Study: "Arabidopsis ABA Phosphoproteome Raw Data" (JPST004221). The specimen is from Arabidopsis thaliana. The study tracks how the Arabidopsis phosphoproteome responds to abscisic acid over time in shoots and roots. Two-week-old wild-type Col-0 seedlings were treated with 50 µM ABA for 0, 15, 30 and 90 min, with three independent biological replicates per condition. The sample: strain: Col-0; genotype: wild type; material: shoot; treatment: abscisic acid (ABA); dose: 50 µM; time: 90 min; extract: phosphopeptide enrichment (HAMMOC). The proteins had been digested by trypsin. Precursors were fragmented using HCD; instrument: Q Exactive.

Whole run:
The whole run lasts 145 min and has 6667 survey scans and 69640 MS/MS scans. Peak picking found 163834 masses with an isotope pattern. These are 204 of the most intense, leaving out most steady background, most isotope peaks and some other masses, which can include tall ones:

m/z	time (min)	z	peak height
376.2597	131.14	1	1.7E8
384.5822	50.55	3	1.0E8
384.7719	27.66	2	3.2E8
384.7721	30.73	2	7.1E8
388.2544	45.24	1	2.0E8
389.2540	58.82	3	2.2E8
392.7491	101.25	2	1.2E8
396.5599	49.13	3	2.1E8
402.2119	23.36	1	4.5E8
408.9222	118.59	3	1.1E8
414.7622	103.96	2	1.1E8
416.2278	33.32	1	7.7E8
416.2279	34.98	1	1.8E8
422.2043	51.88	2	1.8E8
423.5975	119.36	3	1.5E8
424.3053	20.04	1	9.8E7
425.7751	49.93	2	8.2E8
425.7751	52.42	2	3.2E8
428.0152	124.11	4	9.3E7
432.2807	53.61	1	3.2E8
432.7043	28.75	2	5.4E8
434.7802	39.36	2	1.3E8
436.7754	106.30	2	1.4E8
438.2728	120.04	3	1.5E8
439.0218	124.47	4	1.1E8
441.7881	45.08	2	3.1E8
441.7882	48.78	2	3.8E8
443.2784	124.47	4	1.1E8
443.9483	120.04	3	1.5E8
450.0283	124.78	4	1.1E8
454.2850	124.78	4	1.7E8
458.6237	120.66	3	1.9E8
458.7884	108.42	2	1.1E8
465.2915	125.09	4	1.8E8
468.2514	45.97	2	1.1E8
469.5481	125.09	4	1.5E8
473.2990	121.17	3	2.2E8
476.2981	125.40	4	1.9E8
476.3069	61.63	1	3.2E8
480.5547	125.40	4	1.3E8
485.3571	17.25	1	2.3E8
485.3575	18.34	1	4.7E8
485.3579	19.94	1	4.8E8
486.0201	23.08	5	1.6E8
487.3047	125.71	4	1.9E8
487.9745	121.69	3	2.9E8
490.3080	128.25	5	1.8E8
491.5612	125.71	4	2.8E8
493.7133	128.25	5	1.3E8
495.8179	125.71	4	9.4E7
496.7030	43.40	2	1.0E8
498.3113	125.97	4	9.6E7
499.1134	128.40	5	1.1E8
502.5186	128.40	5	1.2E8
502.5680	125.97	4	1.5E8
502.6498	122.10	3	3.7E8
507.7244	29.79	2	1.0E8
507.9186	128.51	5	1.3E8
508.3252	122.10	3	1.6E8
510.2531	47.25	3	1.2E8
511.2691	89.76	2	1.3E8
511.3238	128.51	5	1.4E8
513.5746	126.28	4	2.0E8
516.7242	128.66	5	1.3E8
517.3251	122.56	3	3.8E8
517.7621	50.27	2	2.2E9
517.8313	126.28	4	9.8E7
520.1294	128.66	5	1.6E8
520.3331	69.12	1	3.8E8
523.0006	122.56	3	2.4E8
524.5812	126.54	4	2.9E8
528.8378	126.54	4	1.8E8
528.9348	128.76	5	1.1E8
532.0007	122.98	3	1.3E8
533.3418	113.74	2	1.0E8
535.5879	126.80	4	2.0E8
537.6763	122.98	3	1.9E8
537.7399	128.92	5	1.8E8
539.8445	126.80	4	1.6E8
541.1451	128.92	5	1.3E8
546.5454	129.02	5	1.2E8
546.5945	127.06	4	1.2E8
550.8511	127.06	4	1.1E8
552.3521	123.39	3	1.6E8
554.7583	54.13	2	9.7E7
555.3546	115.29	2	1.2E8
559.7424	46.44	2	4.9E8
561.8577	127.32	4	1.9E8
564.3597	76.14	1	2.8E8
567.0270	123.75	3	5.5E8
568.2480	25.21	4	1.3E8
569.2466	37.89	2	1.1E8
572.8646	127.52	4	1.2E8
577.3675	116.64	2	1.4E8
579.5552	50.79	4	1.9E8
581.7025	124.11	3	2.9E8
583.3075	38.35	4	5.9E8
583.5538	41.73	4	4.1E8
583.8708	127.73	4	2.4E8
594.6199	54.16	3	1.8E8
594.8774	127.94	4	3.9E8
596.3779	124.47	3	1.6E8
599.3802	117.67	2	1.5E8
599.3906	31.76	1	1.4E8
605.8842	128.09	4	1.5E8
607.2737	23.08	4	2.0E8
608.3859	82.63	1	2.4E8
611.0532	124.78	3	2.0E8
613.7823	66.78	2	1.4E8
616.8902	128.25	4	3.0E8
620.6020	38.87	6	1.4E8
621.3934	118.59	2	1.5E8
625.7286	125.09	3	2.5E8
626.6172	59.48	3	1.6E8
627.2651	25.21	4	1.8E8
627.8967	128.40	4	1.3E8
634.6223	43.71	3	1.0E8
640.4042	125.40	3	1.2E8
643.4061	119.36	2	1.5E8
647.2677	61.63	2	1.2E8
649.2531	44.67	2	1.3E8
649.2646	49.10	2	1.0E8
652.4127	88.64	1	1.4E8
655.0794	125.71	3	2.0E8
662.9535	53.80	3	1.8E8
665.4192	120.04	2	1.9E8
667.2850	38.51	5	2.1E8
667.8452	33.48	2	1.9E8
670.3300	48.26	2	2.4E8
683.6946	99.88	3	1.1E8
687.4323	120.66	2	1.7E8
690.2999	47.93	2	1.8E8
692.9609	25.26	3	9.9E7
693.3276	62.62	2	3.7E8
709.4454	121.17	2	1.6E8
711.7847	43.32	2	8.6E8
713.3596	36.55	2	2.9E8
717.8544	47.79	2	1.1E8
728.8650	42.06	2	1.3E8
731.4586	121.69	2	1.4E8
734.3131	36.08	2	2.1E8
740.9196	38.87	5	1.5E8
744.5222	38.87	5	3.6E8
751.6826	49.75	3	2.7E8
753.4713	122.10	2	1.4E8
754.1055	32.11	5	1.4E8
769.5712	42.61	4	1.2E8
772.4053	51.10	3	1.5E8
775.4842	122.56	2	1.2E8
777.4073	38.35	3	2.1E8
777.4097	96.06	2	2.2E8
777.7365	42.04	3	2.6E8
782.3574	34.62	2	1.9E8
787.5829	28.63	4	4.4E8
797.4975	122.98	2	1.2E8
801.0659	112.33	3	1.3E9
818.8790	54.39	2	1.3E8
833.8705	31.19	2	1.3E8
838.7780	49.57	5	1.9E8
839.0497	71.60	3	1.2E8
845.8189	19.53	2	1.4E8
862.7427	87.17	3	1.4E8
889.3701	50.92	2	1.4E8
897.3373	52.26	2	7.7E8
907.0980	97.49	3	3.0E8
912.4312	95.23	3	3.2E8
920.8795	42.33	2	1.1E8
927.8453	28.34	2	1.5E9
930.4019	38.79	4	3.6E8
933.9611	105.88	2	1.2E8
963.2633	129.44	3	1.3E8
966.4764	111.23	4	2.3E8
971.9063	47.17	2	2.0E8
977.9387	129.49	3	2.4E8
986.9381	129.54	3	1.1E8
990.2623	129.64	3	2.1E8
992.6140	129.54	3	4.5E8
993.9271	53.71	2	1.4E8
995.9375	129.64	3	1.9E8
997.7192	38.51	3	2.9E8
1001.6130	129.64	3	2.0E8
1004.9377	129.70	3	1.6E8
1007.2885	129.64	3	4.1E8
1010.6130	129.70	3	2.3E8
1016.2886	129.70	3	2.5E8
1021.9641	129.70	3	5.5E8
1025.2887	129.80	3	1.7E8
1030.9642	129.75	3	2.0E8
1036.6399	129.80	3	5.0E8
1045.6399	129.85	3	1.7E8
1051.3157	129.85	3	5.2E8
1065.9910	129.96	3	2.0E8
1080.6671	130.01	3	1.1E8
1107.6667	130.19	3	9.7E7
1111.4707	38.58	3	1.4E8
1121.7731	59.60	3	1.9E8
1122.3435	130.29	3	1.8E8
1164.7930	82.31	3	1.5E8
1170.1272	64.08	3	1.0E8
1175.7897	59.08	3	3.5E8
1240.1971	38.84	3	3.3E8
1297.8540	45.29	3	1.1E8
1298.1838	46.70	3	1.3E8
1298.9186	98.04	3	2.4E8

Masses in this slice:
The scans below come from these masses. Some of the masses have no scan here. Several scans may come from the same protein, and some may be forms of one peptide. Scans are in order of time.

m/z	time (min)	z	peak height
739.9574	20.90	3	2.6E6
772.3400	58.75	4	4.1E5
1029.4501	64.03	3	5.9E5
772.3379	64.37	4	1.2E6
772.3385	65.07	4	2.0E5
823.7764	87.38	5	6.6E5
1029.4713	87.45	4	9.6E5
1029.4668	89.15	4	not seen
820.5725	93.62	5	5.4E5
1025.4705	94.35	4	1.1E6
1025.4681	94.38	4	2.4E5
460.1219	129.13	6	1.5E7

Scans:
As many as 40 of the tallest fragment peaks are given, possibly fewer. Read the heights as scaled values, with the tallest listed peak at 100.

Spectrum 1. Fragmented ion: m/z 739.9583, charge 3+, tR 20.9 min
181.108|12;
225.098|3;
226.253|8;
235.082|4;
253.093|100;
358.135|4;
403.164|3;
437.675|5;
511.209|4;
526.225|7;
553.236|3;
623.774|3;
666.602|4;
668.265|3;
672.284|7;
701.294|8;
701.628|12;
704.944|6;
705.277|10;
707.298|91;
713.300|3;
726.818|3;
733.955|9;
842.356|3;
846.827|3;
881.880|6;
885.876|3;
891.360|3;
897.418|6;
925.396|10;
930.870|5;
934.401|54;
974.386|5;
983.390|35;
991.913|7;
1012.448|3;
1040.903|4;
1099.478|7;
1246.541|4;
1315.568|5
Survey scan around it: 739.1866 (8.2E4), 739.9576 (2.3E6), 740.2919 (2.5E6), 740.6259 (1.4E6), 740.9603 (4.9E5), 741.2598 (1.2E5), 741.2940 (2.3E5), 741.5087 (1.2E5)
Annotated peaks: y3 +HDS = 358.135, y5 +PA = 526.225, y8 +NTR = 897.418, y9 +D = 1012.448, y10 +S = 1099.478, y11 +F = 1246.541, y11++ = 623.774, y18++ = 983.390, y19++ +D = 1040.903, b2 +HD = 253.093, b7 = 668.265, b8++ +H = 403.164, b15++ = 846.827, b17++ +PA = 930.870, y12-H3PO4 = 1315.568, y13-H3PO4++ = 726.818, y16-H3PO4++ = 842.356, y17-H3PO4++ = 885.876, y18-H3PO4++ = 934.401, y18-H2O++ = 974.386, y19-H3PO4++ = 991.913, b2-H2O = 235.082, b9-H3PO4++ = 437.675, b10-H3PO4++ = 511.209, b17-H3PO4++ = 881.880, a2 = 225.098, prec-H3PO4+++ = 707.298, prec-H2O+++ = 733.955, internal PSSGSH = 553.236
First choice: HDPSSGSHS(+79.97)FSDNTRPAHDS
ID confidence: almost certain
Protein: Regulator of Vps4 activity in the MVB pathway protein (ISTL1, F4HUX0)

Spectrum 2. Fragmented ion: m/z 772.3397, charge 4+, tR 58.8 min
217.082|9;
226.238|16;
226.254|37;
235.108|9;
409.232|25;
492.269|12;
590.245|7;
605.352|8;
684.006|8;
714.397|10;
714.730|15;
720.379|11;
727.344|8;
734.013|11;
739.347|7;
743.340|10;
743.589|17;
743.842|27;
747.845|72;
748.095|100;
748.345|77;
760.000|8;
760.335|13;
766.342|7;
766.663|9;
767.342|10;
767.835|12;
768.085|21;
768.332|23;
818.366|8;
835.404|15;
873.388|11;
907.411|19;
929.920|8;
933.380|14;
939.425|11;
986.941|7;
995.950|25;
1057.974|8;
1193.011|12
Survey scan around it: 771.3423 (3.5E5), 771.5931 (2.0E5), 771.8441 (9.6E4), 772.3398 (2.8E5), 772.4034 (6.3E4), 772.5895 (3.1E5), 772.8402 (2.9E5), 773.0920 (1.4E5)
Annotated peaks: y3 +PHR = 409.232, y4 +T(+79.97) = 590.245, y7 +DDL = 933.380, b2 +FS = 235.108, b18++ = 995.950, y4-H3PO4 = 492.269, y5-H3PO4 = 605.352, y6-H3PO4 = 720.379, y7-H3PO4 = 835.404, b17-H2O++ = 929.920, b18-H2O++ = 986.941, prec-H3PO4++++ = 747.845, prec-H2O++++ = 767.835, prec-NH3++++ = 768.085, prec-H3PO4++++ isotope = 748.095, prec-H3PO4++++ 2nd isotope = 748.345, prec-NH3++++ isotope = 768.332
First choice: FSSLEKPQFDHQNSSGSNYDDLT(+79.97)PHR
ID confidence: highly likely
Protein: Regulator of Vps4 activity in the MVB pathway protein (ISTL1, F4HUX0)

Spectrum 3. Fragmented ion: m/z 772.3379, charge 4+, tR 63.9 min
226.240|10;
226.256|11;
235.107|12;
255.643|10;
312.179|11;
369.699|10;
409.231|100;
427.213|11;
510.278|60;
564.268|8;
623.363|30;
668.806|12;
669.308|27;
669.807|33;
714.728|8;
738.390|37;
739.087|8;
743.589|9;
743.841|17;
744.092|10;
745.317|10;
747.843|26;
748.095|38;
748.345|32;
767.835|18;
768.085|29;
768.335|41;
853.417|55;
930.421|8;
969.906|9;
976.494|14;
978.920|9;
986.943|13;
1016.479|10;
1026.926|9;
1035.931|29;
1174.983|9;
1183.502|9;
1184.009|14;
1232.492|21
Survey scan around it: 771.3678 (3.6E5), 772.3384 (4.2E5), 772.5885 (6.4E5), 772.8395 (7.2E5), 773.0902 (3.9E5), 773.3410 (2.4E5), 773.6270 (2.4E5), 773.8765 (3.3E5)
Annotated peaks: y2 +HR = 312.179, y3 +P = 409.231, y4 +T = 510.278, y4++ = 255.643, y5 +L = 623.363, y6 +D = 738.390, y6++ = 369.699, y7 +D = 853.417, y7++ = 427.213, y8 +Y = 1016.479, b2 +FS = 235.107, b5 +SLE = 564.268, b17++ = 978.920, b18++ +N = 1035.931, b19+++ +Y = 745.317, b20++ +D = 1174.983, b21++ +D = 1232.492, b17-H2O++ = 969.906, b18-H3PO4++ = 986.943, b18-H2O++ = 1026.926, b21-H3PO4++ = 1183.502, prec-H3PO4++++ = 747.843, prec-H2O++++ = 767.835, prec-NH3++++ = 768.085, prec-H3PO4++++ isotope = 748.095, prec-H3PO4++++ 2nd isotope = 748.345, prec-NH3++++ isotope = 768.335, b21-H3PO4++ isotope = 1184.009
First choice: FSSLEKPQFDHQNS(+79.97)SGSNYDDLTPHR
ID confidence: less likely
Other contenders: FSSLEKPQFDHQNSS(+79.97)GSNYDDLTPHR, less likely; FSSLEKPQFDHQNSSGS(+79.97)NYDDLTPHR, less likely; FSS(+79.97)LEKPQFDHQNSSGSNYDDLTPHR, less likely
Localization is not certain.
Protein: Regulator of Vps4 activity in the MVB pathway protein (ISTL1, F4HUX0)

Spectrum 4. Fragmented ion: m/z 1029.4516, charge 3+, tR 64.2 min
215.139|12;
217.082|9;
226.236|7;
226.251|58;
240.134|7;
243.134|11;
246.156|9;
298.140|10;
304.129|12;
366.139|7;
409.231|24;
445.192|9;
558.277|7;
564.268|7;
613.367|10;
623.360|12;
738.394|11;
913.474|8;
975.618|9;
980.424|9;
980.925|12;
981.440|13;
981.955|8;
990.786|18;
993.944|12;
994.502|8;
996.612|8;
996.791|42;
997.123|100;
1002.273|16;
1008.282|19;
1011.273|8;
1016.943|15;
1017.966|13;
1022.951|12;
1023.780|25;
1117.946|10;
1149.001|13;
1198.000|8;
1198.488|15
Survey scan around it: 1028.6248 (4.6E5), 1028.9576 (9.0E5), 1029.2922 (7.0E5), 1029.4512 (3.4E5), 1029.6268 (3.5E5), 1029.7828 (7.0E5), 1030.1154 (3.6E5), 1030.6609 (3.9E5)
Annotated peaks: y3 +PHR = 409.231, y5 +LT = 623.360, y6 +D = 738.394, y20++ = 1198.000, y25+++ = 980.424, b5 = 564.268, y20-H3PO4++ = 1149.001, b3-H2O = 304.129, prec-H3PO4+++ = 996.791, prec-NH3+++ = 1023.780, internal DDLT = 445.192, prec-H3PO4+++ isotope = 997.123
First choice: FSSLEKPQFDHQNSSGS(+79.97)NYDDLTPHR
ID confidence: less likely
Other contenders: FSSLEKPQFDHQNSS(+79.97)GSNYDDLTPHR, less likely; FSSLEKPQFDHQNS(+79.97)SGSNYDDLTPHR, less likely
Localization is not certain.
Protein: Regulator of Vps4 activity in the MVB pathway protein (ISTL1, F4HUX0), if the peptide is right

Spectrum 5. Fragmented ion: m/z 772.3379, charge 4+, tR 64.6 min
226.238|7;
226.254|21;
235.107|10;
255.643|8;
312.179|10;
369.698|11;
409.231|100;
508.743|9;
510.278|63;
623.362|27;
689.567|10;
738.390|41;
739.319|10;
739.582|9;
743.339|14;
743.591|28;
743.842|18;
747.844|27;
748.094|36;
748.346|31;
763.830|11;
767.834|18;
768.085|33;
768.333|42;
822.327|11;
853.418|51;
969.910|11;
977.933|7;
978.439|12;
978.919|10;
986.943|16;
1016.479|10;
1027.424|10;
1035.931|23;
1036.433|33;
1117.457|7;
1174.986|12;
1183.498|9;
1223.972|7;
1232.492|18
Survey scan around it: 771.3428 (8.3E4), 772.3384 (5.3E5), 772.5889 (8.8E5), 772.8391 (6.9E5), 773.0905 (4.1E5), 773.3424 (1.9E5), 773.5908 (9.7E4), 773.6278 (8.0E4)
Annotated peaks: y2 +HR = 312.179, y3 +P = 409.231, y4 +T = 510.278, y4++ = 255.643, y5 +L = 623.362, y6 +D = 738.390, y6++ = 369.698, y7 +D = 853.418, y8 +Y = 1016.479, y8++ = 508.743, b2 +FS = 235.107, b17++ = 978.919, b18++ +N = 1035.931, b19++ +Y = 1117.457, b20++ +D = 1174.986, b21++ +D = 1232.492, b17-H2O++ = 969.910, b18-H3PO4++ = 986.943, b18-NH3++ = 1027.424, b21-H3PO4++ = 1183.498, b21-NH3++ = 1223.972, prec-H3PO4++++ = 747.844, prec-H2O++++ = 767.834, prec-NH3++++ = 768.085, prec-H3PO4++++ isotope = 748.094, prec-H3PO4++++ 2nd isotope = 748.346, prec-NH3++++ isotope = 768.333, b18++ isotope = 1036.433
First choice: FSSLEKPQFDHQNS(+79.97)SGSNYDDLTPHR
ID confidence: less likely
Other contenders: FSSLEKPQFDHQNSS(+79.97)GSNYDDLTPHR, less likely; FSS(+79.97)LEKPQFDHQNSSGSNYDDLTPHR, less likely; FSSLEKPQFDHQNSSGS(+79.97)NYDDLTPHR, less likely
Localization is not certain.
Protein: Regulator of Vps4 activity in the MVB pathway protein (ISTL1, F4HUX0)

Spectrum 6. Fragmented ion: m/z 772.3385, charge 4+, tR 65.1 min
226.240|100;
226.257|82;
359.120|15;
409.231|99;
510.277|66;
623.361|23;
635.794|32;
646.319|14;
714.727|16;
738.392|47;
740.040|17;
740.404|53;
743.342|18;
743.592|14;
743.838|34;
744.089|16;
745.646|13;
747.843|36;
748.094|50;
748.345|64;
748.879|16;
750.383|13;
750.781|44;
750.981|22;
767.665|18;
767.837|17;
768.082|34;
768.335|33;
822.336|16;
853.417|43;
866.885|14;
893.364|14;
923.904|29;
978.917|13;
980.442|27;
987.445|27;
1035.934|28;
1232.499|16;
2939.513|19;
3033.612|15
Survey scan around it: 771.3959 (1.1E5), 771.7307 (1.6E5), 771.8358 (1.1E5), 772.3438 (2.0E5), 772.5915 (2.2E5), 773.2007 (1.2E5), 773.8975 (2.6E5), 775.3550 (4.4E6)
Annotated peaks: y3 +PHR = 409.231, y4 +T = 510.277, y5 +L = 623.361, y6 +D = 738.392, y7 +D = 853.417, y25+++ = 980.442, b17++ = 978.917, b18++ +N = 1035.934, b21++ +YDD = 1232.499, b23+++ +LT = 893.364, prec-H3PO4++++ = 747.843, prec-H2O++++ = 767.837, prec-NH3++++ = 768.082, prec-H3PO4++++ isotope = 748.094, prec-H3PO4++++ 2nd isotope = 748.345, prec-NH3++++ isotope = 768.335
First choice: FS(+79.97)SLEKPQFDHQNSSGSNYDDLTPHR
ID confidence: less likely
Other contenders: FSSLEKPQFDHQNS(+79.97)SGSNYDDLTPHR, less likely; FSSLEKPQFDHQNSS(+79.97)GSNYDDLTPHR, less likely; FSS(+79.97)LEKPQFDHQNSSGSNYDDLTPHR, less likely
Localization is not certain.
Protein: Regulator of Vps4 activity in the MVB pathway protein (ISTL1, F4HUX0), if the peptide is right

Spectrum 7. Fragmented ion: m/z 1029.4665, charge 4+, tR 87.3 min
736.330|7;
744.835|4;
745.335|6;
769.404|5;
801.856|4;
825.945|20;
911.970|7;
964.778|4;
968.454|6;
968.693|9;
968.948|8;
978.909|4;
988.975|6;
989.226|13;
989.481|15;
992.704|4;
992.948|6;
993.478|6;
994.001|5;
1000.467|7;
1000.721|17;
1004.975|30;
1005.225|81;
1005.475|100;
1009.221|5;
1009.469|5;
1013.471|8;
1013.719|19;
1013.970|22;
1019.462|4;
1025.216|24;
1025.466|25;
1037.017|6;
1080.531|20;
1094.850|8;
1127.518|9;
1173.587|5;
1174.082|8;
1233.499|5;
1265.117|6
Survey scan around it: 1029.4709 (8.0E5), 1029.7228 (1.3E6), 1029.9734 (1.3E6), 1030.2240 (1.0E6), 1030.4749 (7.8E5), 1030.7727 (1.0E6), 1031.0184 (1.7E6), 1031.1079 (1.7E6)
Annotated peaks: y13++ = 769.404, y14++ +L = 825.945, y16++ +GD = 911.970, y18++ +SY = 1037.017, y19++ +S = 1080.531, y21++ +SV = 1173.587, y25+++ = 964.778, y34++++ = 992.704, b6 = 736.330, b12++ = 744.835, b13++ +N = 801.856, y23-H3PO4++ = 1265.117, prec-H3PO4++++ = 1004.975, prec-CH4SO++++ = 1013.471, prec-NH3++++ = 1025.216, b12++ isotope = 745.335, y34++++ isotope = 992.948, prec-H3PO4++++ isotope = 1005.225, prec-H3PO4++++ 2nd isotope = 1005.475, prec-CH4SO++++ isotope = 1013.719, prec-CH4SO++++ 2nd isotope = 1013.970, prec-NH3++++ isotope = 1025.466, y21++ isotope = 1174.082
First choice: FPSM(+15.99)EKPQFDHQNS(+79.97)SVSSYGDLPELQRPETSPLDR
ID confidence: more likely than not
Other contenders: FPSM(+15.99)EKPQFDHQNSS(+79.97)VSSYGDLPELQRPETSPLDR, less likely
Localization is not certain.
Protein: Regulator of Vps4 activity in the MVB pathway protein (ISTL1, F4HUX0)

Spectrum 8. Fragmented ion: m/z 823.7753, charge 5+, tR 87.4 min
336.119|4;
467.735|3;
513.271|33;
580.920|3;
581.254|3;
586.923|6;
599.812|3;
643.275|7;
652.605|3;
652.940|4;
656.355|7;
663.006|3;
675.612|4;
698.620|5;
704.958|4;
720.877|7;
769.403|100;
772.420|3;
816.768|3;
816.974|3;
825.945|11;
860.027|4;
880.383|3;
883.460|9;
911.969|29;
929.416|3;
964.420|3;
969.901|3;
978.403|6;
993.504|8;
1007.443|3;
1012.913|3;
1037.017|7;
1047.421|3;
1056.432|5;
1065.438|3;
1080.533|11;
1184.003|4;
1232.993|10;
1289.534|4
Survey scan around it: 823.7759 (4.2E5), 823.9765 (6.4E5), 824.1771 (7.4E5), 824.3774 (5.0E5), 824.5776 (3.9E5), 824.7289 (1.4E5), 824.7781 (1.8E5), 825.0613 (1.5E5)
Annotated peaks: y10++ = 599.812, y11++ +L = 656.355, y12++ +E = 720.877, y13++ +P = 769.403, y13+++ = 513.271, y14++ +L = 825.945, y15++ +D = 883.460, y16++ +G = 911.969, y17++ +Y = 993.504, y18++ +S = 1037.017, y19++ +S = 1080.533, b16++ = 978.403, b16+++ = 652.605, b18++ +SS = 1065.438, b21++ +YGD = 1232.993, b22++ +L = 1289.534, b22+++ = 860.027, b16-H3PO4++ = 929.416, b17-H2O++ = 1012.913, b18-H2O++ = 1056.432, b21-H3PO4++ = 1184.003, internal YGD = 336.119, b16+++ isotope = 652.940
First choice: FPSM(+15.99)EKPQFDHQNS(+79.97)SVSSYGDLPELQRPETSPLDR
ID confidence: less likely
Other contenders: FPS(+79.97)M(+15.99)EKPQFDHQNSSVSSYGDLPELQRPETSPLDR, less likely; FPSM(+15.99)EKPQFDHQNSS(+79.97)VSSYGDLPELQRPETSPLDR, less likely
Localization is not certain.
Protein: Regulator of Vps4 activity in the MVB pathway protein (ISTL1, F4HUX0)

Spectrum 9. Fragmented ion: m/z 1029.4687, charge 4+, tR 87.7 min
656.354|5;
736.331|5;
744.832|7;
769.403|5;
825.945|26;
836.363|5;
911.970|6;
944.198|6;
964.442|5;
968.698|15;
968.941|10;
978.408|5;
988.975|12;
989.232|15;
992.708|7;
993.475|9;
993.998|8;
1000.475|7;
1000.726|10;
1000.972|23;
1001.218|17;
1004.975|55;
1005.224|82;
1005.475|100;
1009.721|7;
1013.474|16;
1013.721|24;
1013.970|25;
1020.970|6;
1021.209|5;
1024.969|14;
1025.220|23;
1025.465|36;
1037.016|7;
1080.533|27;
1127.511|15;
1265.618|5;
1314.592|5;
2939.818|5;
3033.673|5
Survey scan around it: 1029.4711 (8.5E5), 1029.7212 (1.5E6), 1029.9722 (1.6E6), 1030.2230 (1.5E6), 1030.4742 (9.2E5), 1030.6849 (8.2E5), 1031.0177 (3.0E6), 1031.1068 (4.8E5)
Annotated peaks: y11++ = 656.354, y13++ +PE = 769.403, y14++ +L = 825.945, y16++ +GD = 911.970, y18++ +SY = 1037.016, y19++ +S = 1080.533, y34++++ = 992.708, b6 = 736.331, b12++ = 744.832, b16++ = 978.408, b14-H3PO4++ = 836.363, prec-H3PO4++++ = 1004.975, prec-CH4SO++++ = 1013.474, prec-H2O++++ = 1024.969, prec-NH3++++ = 1025.220, prec-H3PO4++++ isotope = 1005.224, prec-H3PO4++++ 2nd isotope = 1005.475, prec-CH4SO++++ isotope = 1013.721, prec-CH4SO++++ 2nd isotope = 1013.970, prec-NH3++++ isotope = 1025.465
First choice: FPSM(+15.99)EKPQFDHQNS(+79.97)SVSSYGDLPELQRPETSPLDR
ID confidence: more likely than not
Other contenders: FPSM(+15.99)EKPQFDHQNSS(+79.97)VSSYGDLPELQRPETSPLDR, less likely
Localization is not certain.
Protein: Regulator of Vps4 activity in the MVB pathway protein (ISTL1, F4HUX0)

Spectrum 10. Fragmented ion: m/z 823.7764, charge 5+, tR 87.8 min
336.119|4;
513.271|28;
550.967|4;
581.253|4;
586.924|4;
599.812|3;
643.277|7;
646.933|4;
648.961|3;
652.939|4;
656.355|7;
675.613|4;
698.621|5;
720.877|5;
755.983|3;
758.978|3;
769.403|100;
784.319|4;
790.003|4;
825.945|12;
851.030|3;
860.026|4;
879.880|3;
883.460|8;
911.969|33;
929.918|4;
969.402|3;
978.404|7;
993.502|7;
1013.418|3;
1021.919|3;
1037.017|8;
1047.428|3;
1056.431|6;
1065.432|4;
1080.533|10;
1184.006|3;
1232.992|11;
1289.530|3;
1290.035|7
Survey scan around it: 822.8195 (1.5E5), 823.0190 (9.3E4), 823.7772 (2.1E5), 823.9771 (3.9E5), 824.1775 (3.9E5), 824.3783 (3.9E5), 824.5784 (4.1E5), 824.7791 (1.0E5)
Annotated peaks: y10++ = 599.812, y11++ +L = 656.355, y12++ +E = 720.877, y13++ +P = 769.403, y13+++ = 513.271, y14++ +L = 825.945, y14+++ = 550.967, y15++ +D = 883.460, y16++ +G = 911.969, y17++ +Y = 993.502, y18++ +S = 1037.017, y19++ +S = 1080.533, b16++ = 978.404, b17++ +S = 1021.919, b18++ +S = 1065.432, b21++ +YGD = 1232.992, b22++ +L = 1289.530, b22+++ = 860.026, b15-H3PO4++ = 879.880, b16-H2O++ = 969.402, b18-H2O++ = 1056.431, b21-H3PO4++ = 1184.006, internal YGD = 336.119, b22++ isotope = 1290.035
First choice: FPS(+79.97)M(+15.99)EKPQFDHQNSSVSSYGDLPELQRPETSPLDR
ID confidence: less likely
Other contenders: FPSM(+15.99)EKPQFDHQNS(+79.97)SVSSYGDLPELQRPETSPLDR, less likely; FPSM(+15.99)EKPQFDHQNSS(+79.97)VSSYGDLPELQRPETSPLDR, less likely
Localization is not certain.
Protein: Regulator of Vps4 activity in the MVB pathway protein (ISTL1, F4HUX0)

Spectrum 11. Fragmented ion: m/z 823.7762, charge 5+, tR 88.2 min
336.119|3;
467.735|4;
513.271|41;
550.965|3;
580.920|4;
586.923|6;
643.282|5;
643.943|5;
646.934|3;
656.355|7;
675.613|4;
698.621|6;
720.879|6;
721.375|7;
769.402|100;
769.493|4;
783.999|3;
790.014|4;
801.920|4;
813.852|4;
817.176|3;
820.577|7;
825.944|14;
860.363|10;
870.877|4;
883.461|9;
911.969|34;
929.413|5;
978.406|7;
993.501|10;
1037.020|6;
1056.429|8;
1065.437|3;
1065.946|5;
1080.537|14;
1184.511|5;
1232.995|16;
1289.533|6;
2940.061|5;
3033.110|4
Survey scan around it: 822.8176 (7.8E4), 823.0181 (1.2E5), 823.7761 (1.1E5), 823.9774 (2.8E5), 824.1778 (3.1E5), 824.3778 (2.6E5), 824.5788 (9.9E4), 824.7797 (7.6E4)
Annotated peaks: y11++ = 656.355, y12++ +E = 720.879, y13++ +P = 769.402, y13+++ = 513.271, y14++ +L = 825.944, y14+++ = 550.965, y15++ +D = 883.461, y16++ +G = 911.969, y17++ +Y = 993.501, y18++ +S = 1037.020, y19++ +S = 1080.537, b16++ = 978.406, b18++ +SS = 1065.437, b21++ +YGD = 1232.995, b22++ +L = 1289.533, b16-H3PO4++ = 929.413, b18-H2O++ = 1056.429, internal YGD = 336.119, y12++ isotope = 721.375, b18++ isotope = 1065.946
First choice: FPSM(+15.99)EKPQFDHQNS(+79.97)SVSSYGDLPELQRPETSPLDR
ID confidence: less likely
Other contenders: FPS(+79.97)M(+15.99)EKPQFDHQNSSVSSYGDLPELQRPETSPLDR, less likely; FPSM(+15.99)EKPQFDHQNSS(+79.97)VSSYGDLPELQRPETSPLDR, less likely
Localization is not certain.
Protein: Regulator of Vps4 activity in the MVB pathway protein (ISTL1, F4HUX0)

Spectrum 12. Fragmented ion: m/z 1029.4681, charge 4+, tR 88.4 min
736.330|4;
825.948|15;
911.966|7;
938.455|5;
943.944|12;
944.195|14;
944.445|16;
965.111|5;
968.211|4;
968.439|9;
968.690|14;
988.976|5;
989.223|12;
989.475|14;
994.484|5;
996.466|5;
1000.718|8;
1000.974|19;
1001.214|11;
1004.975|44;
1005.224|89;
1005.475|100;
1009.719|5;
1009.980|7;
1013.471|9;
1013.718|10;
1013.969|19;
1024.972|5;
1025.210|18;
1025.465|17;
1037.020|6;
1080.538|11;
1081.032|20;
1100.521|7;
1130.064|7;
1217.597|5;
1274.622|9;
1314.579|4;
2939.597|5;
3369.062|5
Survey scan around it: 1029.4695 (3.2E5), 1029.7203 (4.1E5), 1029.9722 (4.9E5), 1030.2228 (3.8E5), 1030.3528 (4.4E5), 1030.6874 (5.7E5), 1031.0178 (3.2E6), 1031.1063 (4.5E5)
Annotated peaks: y14++ = 825.948, y16++ +GD = 911.966, y18++ +SY = 1037.020, y19++ +S = 1080.538, y20++ +V = 1130.064, y33++++ = 968.439, b6 = 736.330, prec-H3PO4++++ = 1004.975, prec-CH4SO++++ = 1013.471, prec-H2O++++ = 1024.972, prec-NH3++++ = 1025.210, y33++++ isotope = 968.690, prec-H3PO4++++ isotope = 1005.224, prec-H3PO4++++ 2nd isotope = 1005.475, prec-CH4SO++++ isotope = 1013.718, prec-CH4SO++++ 2nd isotope = 1013.969, prec-NH3++++ isotope = 1025.465, y19++ isotope = 1081.032
First choice: FPSM(+15.99)EKPQFDHQNSS(+79.97)VSSYGDLPELQRPETSPLDR
ID confidence: less likely
Other contenders: FPSM(+15.99)EKPQFDHQNS(+79.97)SVSSYGDLPELQRPETSPLDR, less likely; FPS(+79.97)M(+15.99)EKPQFDHQNSSVSSYGDLPELQRPETSPLDR, less likely
Localization is not certain.
Protein: Regulator of Vps4 activity in the MVB pathway protein (ISTL1, F4HUX0), if the peptide is right

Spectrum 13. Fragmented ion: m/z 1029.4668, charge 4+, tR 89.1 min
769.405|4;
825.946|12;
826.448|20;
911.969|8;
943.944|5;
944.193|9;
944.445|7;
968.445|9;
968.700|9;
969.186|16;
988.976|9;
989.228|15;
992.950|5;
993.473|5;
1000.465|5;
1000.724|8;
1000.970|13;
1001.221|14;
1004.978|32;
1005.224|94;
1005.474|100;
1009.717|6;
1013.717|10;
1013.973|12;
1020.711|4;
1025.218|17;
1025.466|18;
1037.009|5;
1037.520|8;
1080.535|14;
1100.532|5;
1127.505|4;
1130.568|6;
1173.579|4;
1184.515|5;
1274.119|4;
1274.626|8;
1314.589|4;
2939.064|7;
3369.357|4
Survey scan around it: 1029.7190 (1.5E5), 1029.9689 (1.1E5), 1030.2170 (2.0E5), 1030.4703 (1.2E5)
Annotated peaks: y13++ = 769.405, y14++ +L = 825.946, y16++ +GD = 911.969, y18++ +SY = 1037.009, y19++ +S = 1080.535, y21++ +SV = 1173.579, y23++ +NS = 1274.119, y29+++ = 1100.532, prec-H3PO4++++ = 1004.978, prec-NH3++++ = 1025.218, y14++ isotope = 826.448, prec-H3PO4++++ isotope = 1005.224, prec-H3PO4++++ 2nd isotope = 1005.474, prec-NH3++++ isotope = 1025.466, y18++ isotope = 1037.520, y23++ isotope = 1274.626
First choice: FPS(+79.97)M(+15.99)EKPQFDHQNSSVSSYGDLPELQRPETSPLDR
ID confidence: more likely than not
Other contenders: FPSM(+15.99)EKPQFDHQNS(+79.97)SVSSYGDLPELQRPETSPLDR, less likely
Localization is not certain.
Protein: Regulator of Vps4 activity in the MVB pathway protein (ISTL1, F4HUX0)

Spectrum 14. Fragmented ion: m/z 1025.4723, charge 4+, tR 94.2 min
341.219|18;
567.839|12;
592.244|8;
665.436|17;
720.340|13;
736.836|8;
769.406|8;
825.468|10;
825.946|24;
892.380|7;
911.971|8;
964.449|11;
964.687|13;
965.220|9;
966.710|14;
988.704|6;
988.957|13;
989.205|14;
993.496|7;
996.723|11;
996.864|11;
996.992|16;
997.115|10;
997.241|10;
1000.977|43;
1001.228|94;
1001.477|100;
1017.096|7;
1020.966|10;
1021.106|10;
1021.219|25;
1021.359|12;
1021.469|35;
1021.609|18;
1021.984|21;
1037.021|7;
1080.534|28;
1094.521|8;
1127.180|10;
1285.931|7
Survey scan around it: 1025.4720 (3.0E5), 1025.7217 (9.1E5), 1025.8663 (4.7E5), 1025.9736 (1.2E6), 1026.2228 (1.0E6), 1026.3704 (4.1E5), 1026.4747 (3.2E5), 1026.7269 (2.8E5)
Annotated peaks: y13++ = 769.406, y14++ +L = 825.946, y16++ +GD = 911.971, y17++ +Y = 993.496, y18++ +S = 1037.021, y19++ +S = 1080.534, y29+++ = 1127.180, y34++++ = 988.704, b5 = 592.244, b6 +K = 720.340, b12++ = 736.836, prec-H3PO4++++ = 1000.977, prec-H2O++++ = 1020.966, prec-NH3++++ = 1021.219, y34++++ isotope = 988.957, y34++++ 2nd isotope = 989.205, prec-H3PO4++++ isotope = 1001.228, prec-H3PO4++++ 2nd isotope = 1001.477, prec-NH3++++ isotope = 1021.469
First choice: FPSMEKPQFDHQNS(+79.97)SVSSYGDLPELQRPETSPLDR
ID confidence: about even
Other contenders: FPSMEKPQFDHQNSS(+79.97)VSSYGDLPELQRPETSPLDR, about even
Localization is not certain.
Protein: Regulator of Vps4 activity in the MVB pathway protein (ISTL1, F4HUX0)

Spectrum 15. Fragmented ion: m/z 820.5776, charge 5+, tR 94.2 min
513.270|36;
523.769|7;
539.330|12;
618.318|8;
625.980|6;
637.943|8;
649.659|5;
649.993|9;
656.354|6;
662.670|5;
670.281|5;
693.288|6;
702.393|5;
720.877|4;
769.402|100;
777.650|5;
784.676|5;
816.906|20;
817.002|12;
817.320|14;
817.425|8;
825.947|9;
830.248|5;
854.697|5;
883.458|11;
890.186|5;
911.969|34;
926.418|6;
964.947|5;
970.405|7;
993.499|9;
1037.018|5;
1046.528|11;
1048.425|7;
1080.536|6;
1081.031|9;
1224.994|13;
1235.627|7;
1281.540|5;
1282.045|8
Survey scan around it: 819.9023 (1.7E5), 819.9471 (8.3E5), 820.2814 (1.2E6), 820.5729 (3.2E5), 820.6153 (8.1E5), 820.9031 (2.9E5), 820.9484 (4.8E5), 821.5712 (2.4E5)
Annotated peaks: y11++ = 656.354, y12++ +E = 720.877, y13++ +P = 769.402, y13+++ = 513.270, y14++ +L = 825.947, y15++ +D = 883.458, y16++ +G = 911.969, y17++ +Y = 993.499, y17+++ = 662.670, y18++ +S = 1037.018, y19++ +S = 1080.536, b16++ = 970.405, b21++ = 1224.994, b21+++ = 817.002, b22++ +L = 1281.540, b22+++ = 854.697, y14-NH3++ = 817.425, b18-H2O++ = 1048.425, y19++ isotope = 1081.031, b22++ isotope = 1282.045
First choice: FPS(+79.97)MEKPQFDHQNSSVSSYGDLPELQRPETSPLDR
ID confidence: about even
Other contenders: FPSMEKPQFDHQNS(+79.97)SVSSYGDLPELQRPETSPLDR, less likely; FPSMEKPQFDHQNSS(+79.97)VSSYGDLPELQRPETSPLDR, less likely
Localization is not certain.
Protein: Regulator of Vps4 activity in the MVB pathway protein (ISTL1, F4HUX0)

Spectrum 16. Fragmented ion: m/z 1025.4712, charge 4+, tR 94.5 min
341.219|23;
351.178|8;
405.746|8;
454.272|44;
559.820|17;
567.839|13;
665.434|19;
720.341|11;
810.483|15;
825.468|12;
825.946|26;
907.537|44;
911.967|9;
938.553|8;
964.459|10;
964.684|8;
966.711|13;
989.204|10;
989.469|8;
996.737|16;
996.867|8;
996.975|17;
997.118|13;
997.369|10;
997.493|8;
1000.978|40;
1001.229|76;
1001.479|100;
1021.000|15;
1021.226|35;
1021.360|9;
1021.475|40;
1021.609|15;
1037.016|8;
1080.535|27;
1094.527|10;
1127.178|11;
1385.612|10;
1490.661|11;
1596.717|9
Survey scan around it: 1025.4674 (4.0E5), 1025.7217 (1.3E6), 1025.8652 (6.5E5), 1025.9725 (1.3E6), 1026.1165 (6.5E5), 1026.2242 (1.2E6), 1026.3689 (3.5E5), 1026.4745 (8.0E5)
Annotated peaks: y14++ = 825.946, y16++ +GD = 911.967, y18++ +SY = 1037.016, y19++ +S = 1080.535, y29+++ = 1127.178, b6 = 720.341, prec-H3PO4++++ = 1000.978, prec-H3PO4++++ isotope = 1001.229, prec-H3PO4++++ 2nd isotope = 1001.479
First choice: FPSMEKPQFDHQNS(+79.97)SVSSYGDLPELQRPETSPLDR
ID confidence: less likely
Other contenders: FPSMEKPQFDHQNSS(+79.97)VSSYGDLPELQRPETSPLDR, less likely; FPS(+79.97)MEKPQFDHQNSSVSSYGDLPELQRPETSPLDR, less likely
Localization is not certain.
Protein: Regulator of Vps4 activity in the MVB pathway protein (ISTL1, F4HUX0), if the peptide is right

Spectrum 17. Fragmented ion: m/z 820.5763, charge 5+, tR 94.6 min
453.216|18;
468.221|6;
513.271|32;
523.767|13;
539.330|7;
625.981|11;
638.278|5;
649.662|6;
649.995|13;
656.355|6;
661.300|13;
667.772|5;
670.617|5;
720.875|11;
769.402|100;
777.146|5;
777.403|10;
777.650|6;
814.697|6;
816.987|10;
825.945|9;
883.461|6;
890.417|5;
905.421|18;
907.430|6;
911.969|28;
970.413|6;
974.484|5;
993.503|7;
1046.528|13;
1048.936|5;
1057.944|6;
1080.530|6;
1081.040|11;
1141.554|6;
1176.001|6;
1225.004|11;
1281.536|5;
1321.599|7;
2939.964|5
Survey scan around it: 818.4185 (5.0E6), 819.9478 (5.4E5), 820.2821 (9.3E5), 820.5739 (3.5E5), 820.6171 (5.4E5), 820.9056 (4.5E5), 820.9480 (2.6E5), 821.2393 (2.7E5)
Annotated peaks: y11++ = 656.355, y12++ +E = 720.875, y13++ +P = 769.402, y13+++ = 513.271, y14++ +L = 825.945, y15++ +D = 883.461, y16++ +G = 911.969, y17++ +Y = 993.503, y19++ +SS = 1080.530, b16++ = 970.413, b21++ = 1225.004, b22++ +L = 1281.536, b18-NH3++ = 1048.936, b21-H3PO4++ = 1176.001, y19++ isotope = 1081.040
First choice: FPS(+79.97)MEKPQFDHQNSSVSSYGDLPELQRPETSPLDR
ID confidence: less likely
Other contenders: FPSMEKPQFDHQNS(+79.97)SVSSYGDLPELQRPETSPLDR, less likely; FPSMEKPQFDHQNSS(+79.97)VSSYGDLPELQRPETSPLDR, less likely
Localization is not certain.
Protein: Regulator of Vps4 activity in the MVB pathway protein (ISTL1, F4HUX0), if the peptide is right

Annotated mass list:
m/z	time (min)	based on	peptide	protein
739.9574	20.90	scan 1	HDPSSGSHS(+79.97)FSDNTRPAHDS	ISTL1
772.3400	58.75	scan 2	FSSLEKPQFDHQNSSGSNYDDLT(+79.97)PHR	ISTL1
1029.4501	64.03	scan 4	FSSLEKPQFDHQNSSGS(+79.97)NYDDLTPHR (only a guess)	ISTL1, if the peptide is right
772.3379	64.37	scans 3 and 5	FSSLEKPQFDHQNS(+79.97)SGSNYDDLTPHR (site uncertain)	ISTL1
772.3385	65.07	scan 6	FS(+79.97)SLEKPQFDHQNSSGSNYDDLTPHR (only a guess)	ISTL1, if the peptide is right
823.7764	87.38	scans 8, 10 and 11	FPSM(+15.99)EKPQFDHQNS(+79.97)SVSSYGDLPELQRPETSPLDR (site uncertain)	ISTL1
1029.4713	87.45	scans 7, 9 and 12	FPSM(+15.99)EKPQFDHQNS(+79.97)SVSSYGDLPELQRPETSPLDR (site uncertain)	ISTL1
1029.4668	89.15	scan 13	FPS(+79.97)M(+15.99)EKPQFDHQNSSVSSYGDLPELQRPETSPLDR (site uncertain)	ISTL1
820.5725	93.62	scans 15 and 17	FPS(+79.97)MEKPQFDHQNSSVSSYGDLPELQRPETSPLDR (site uncertain)	ISTL1
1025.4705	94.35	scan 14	FPSMEKPQFDHQNS(+79.97)SVSSYGDLPELQRPETSPLDR (site uncertain)	ISTL1
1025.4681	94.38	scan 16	FPSMEKPQFDHQNS(+79.97)SVSSYGDLPELQRPETSPLDR (only a guess)	ISTL1, if the peptide is right
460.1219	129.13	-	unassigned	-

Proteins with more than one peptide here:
- Scans 1, 2, 3, 5, 7, 8, 9, 10, 11, 13, 14 and 15: 3 peptides of Regulator of Vps4 activity in the MVB pathway protein (ISTL1, F4HUX0). These scans cover residues 538-598 and 630-649 of its 649 residues. Scans 4, 6, 12, 16 and 17 may belong here too.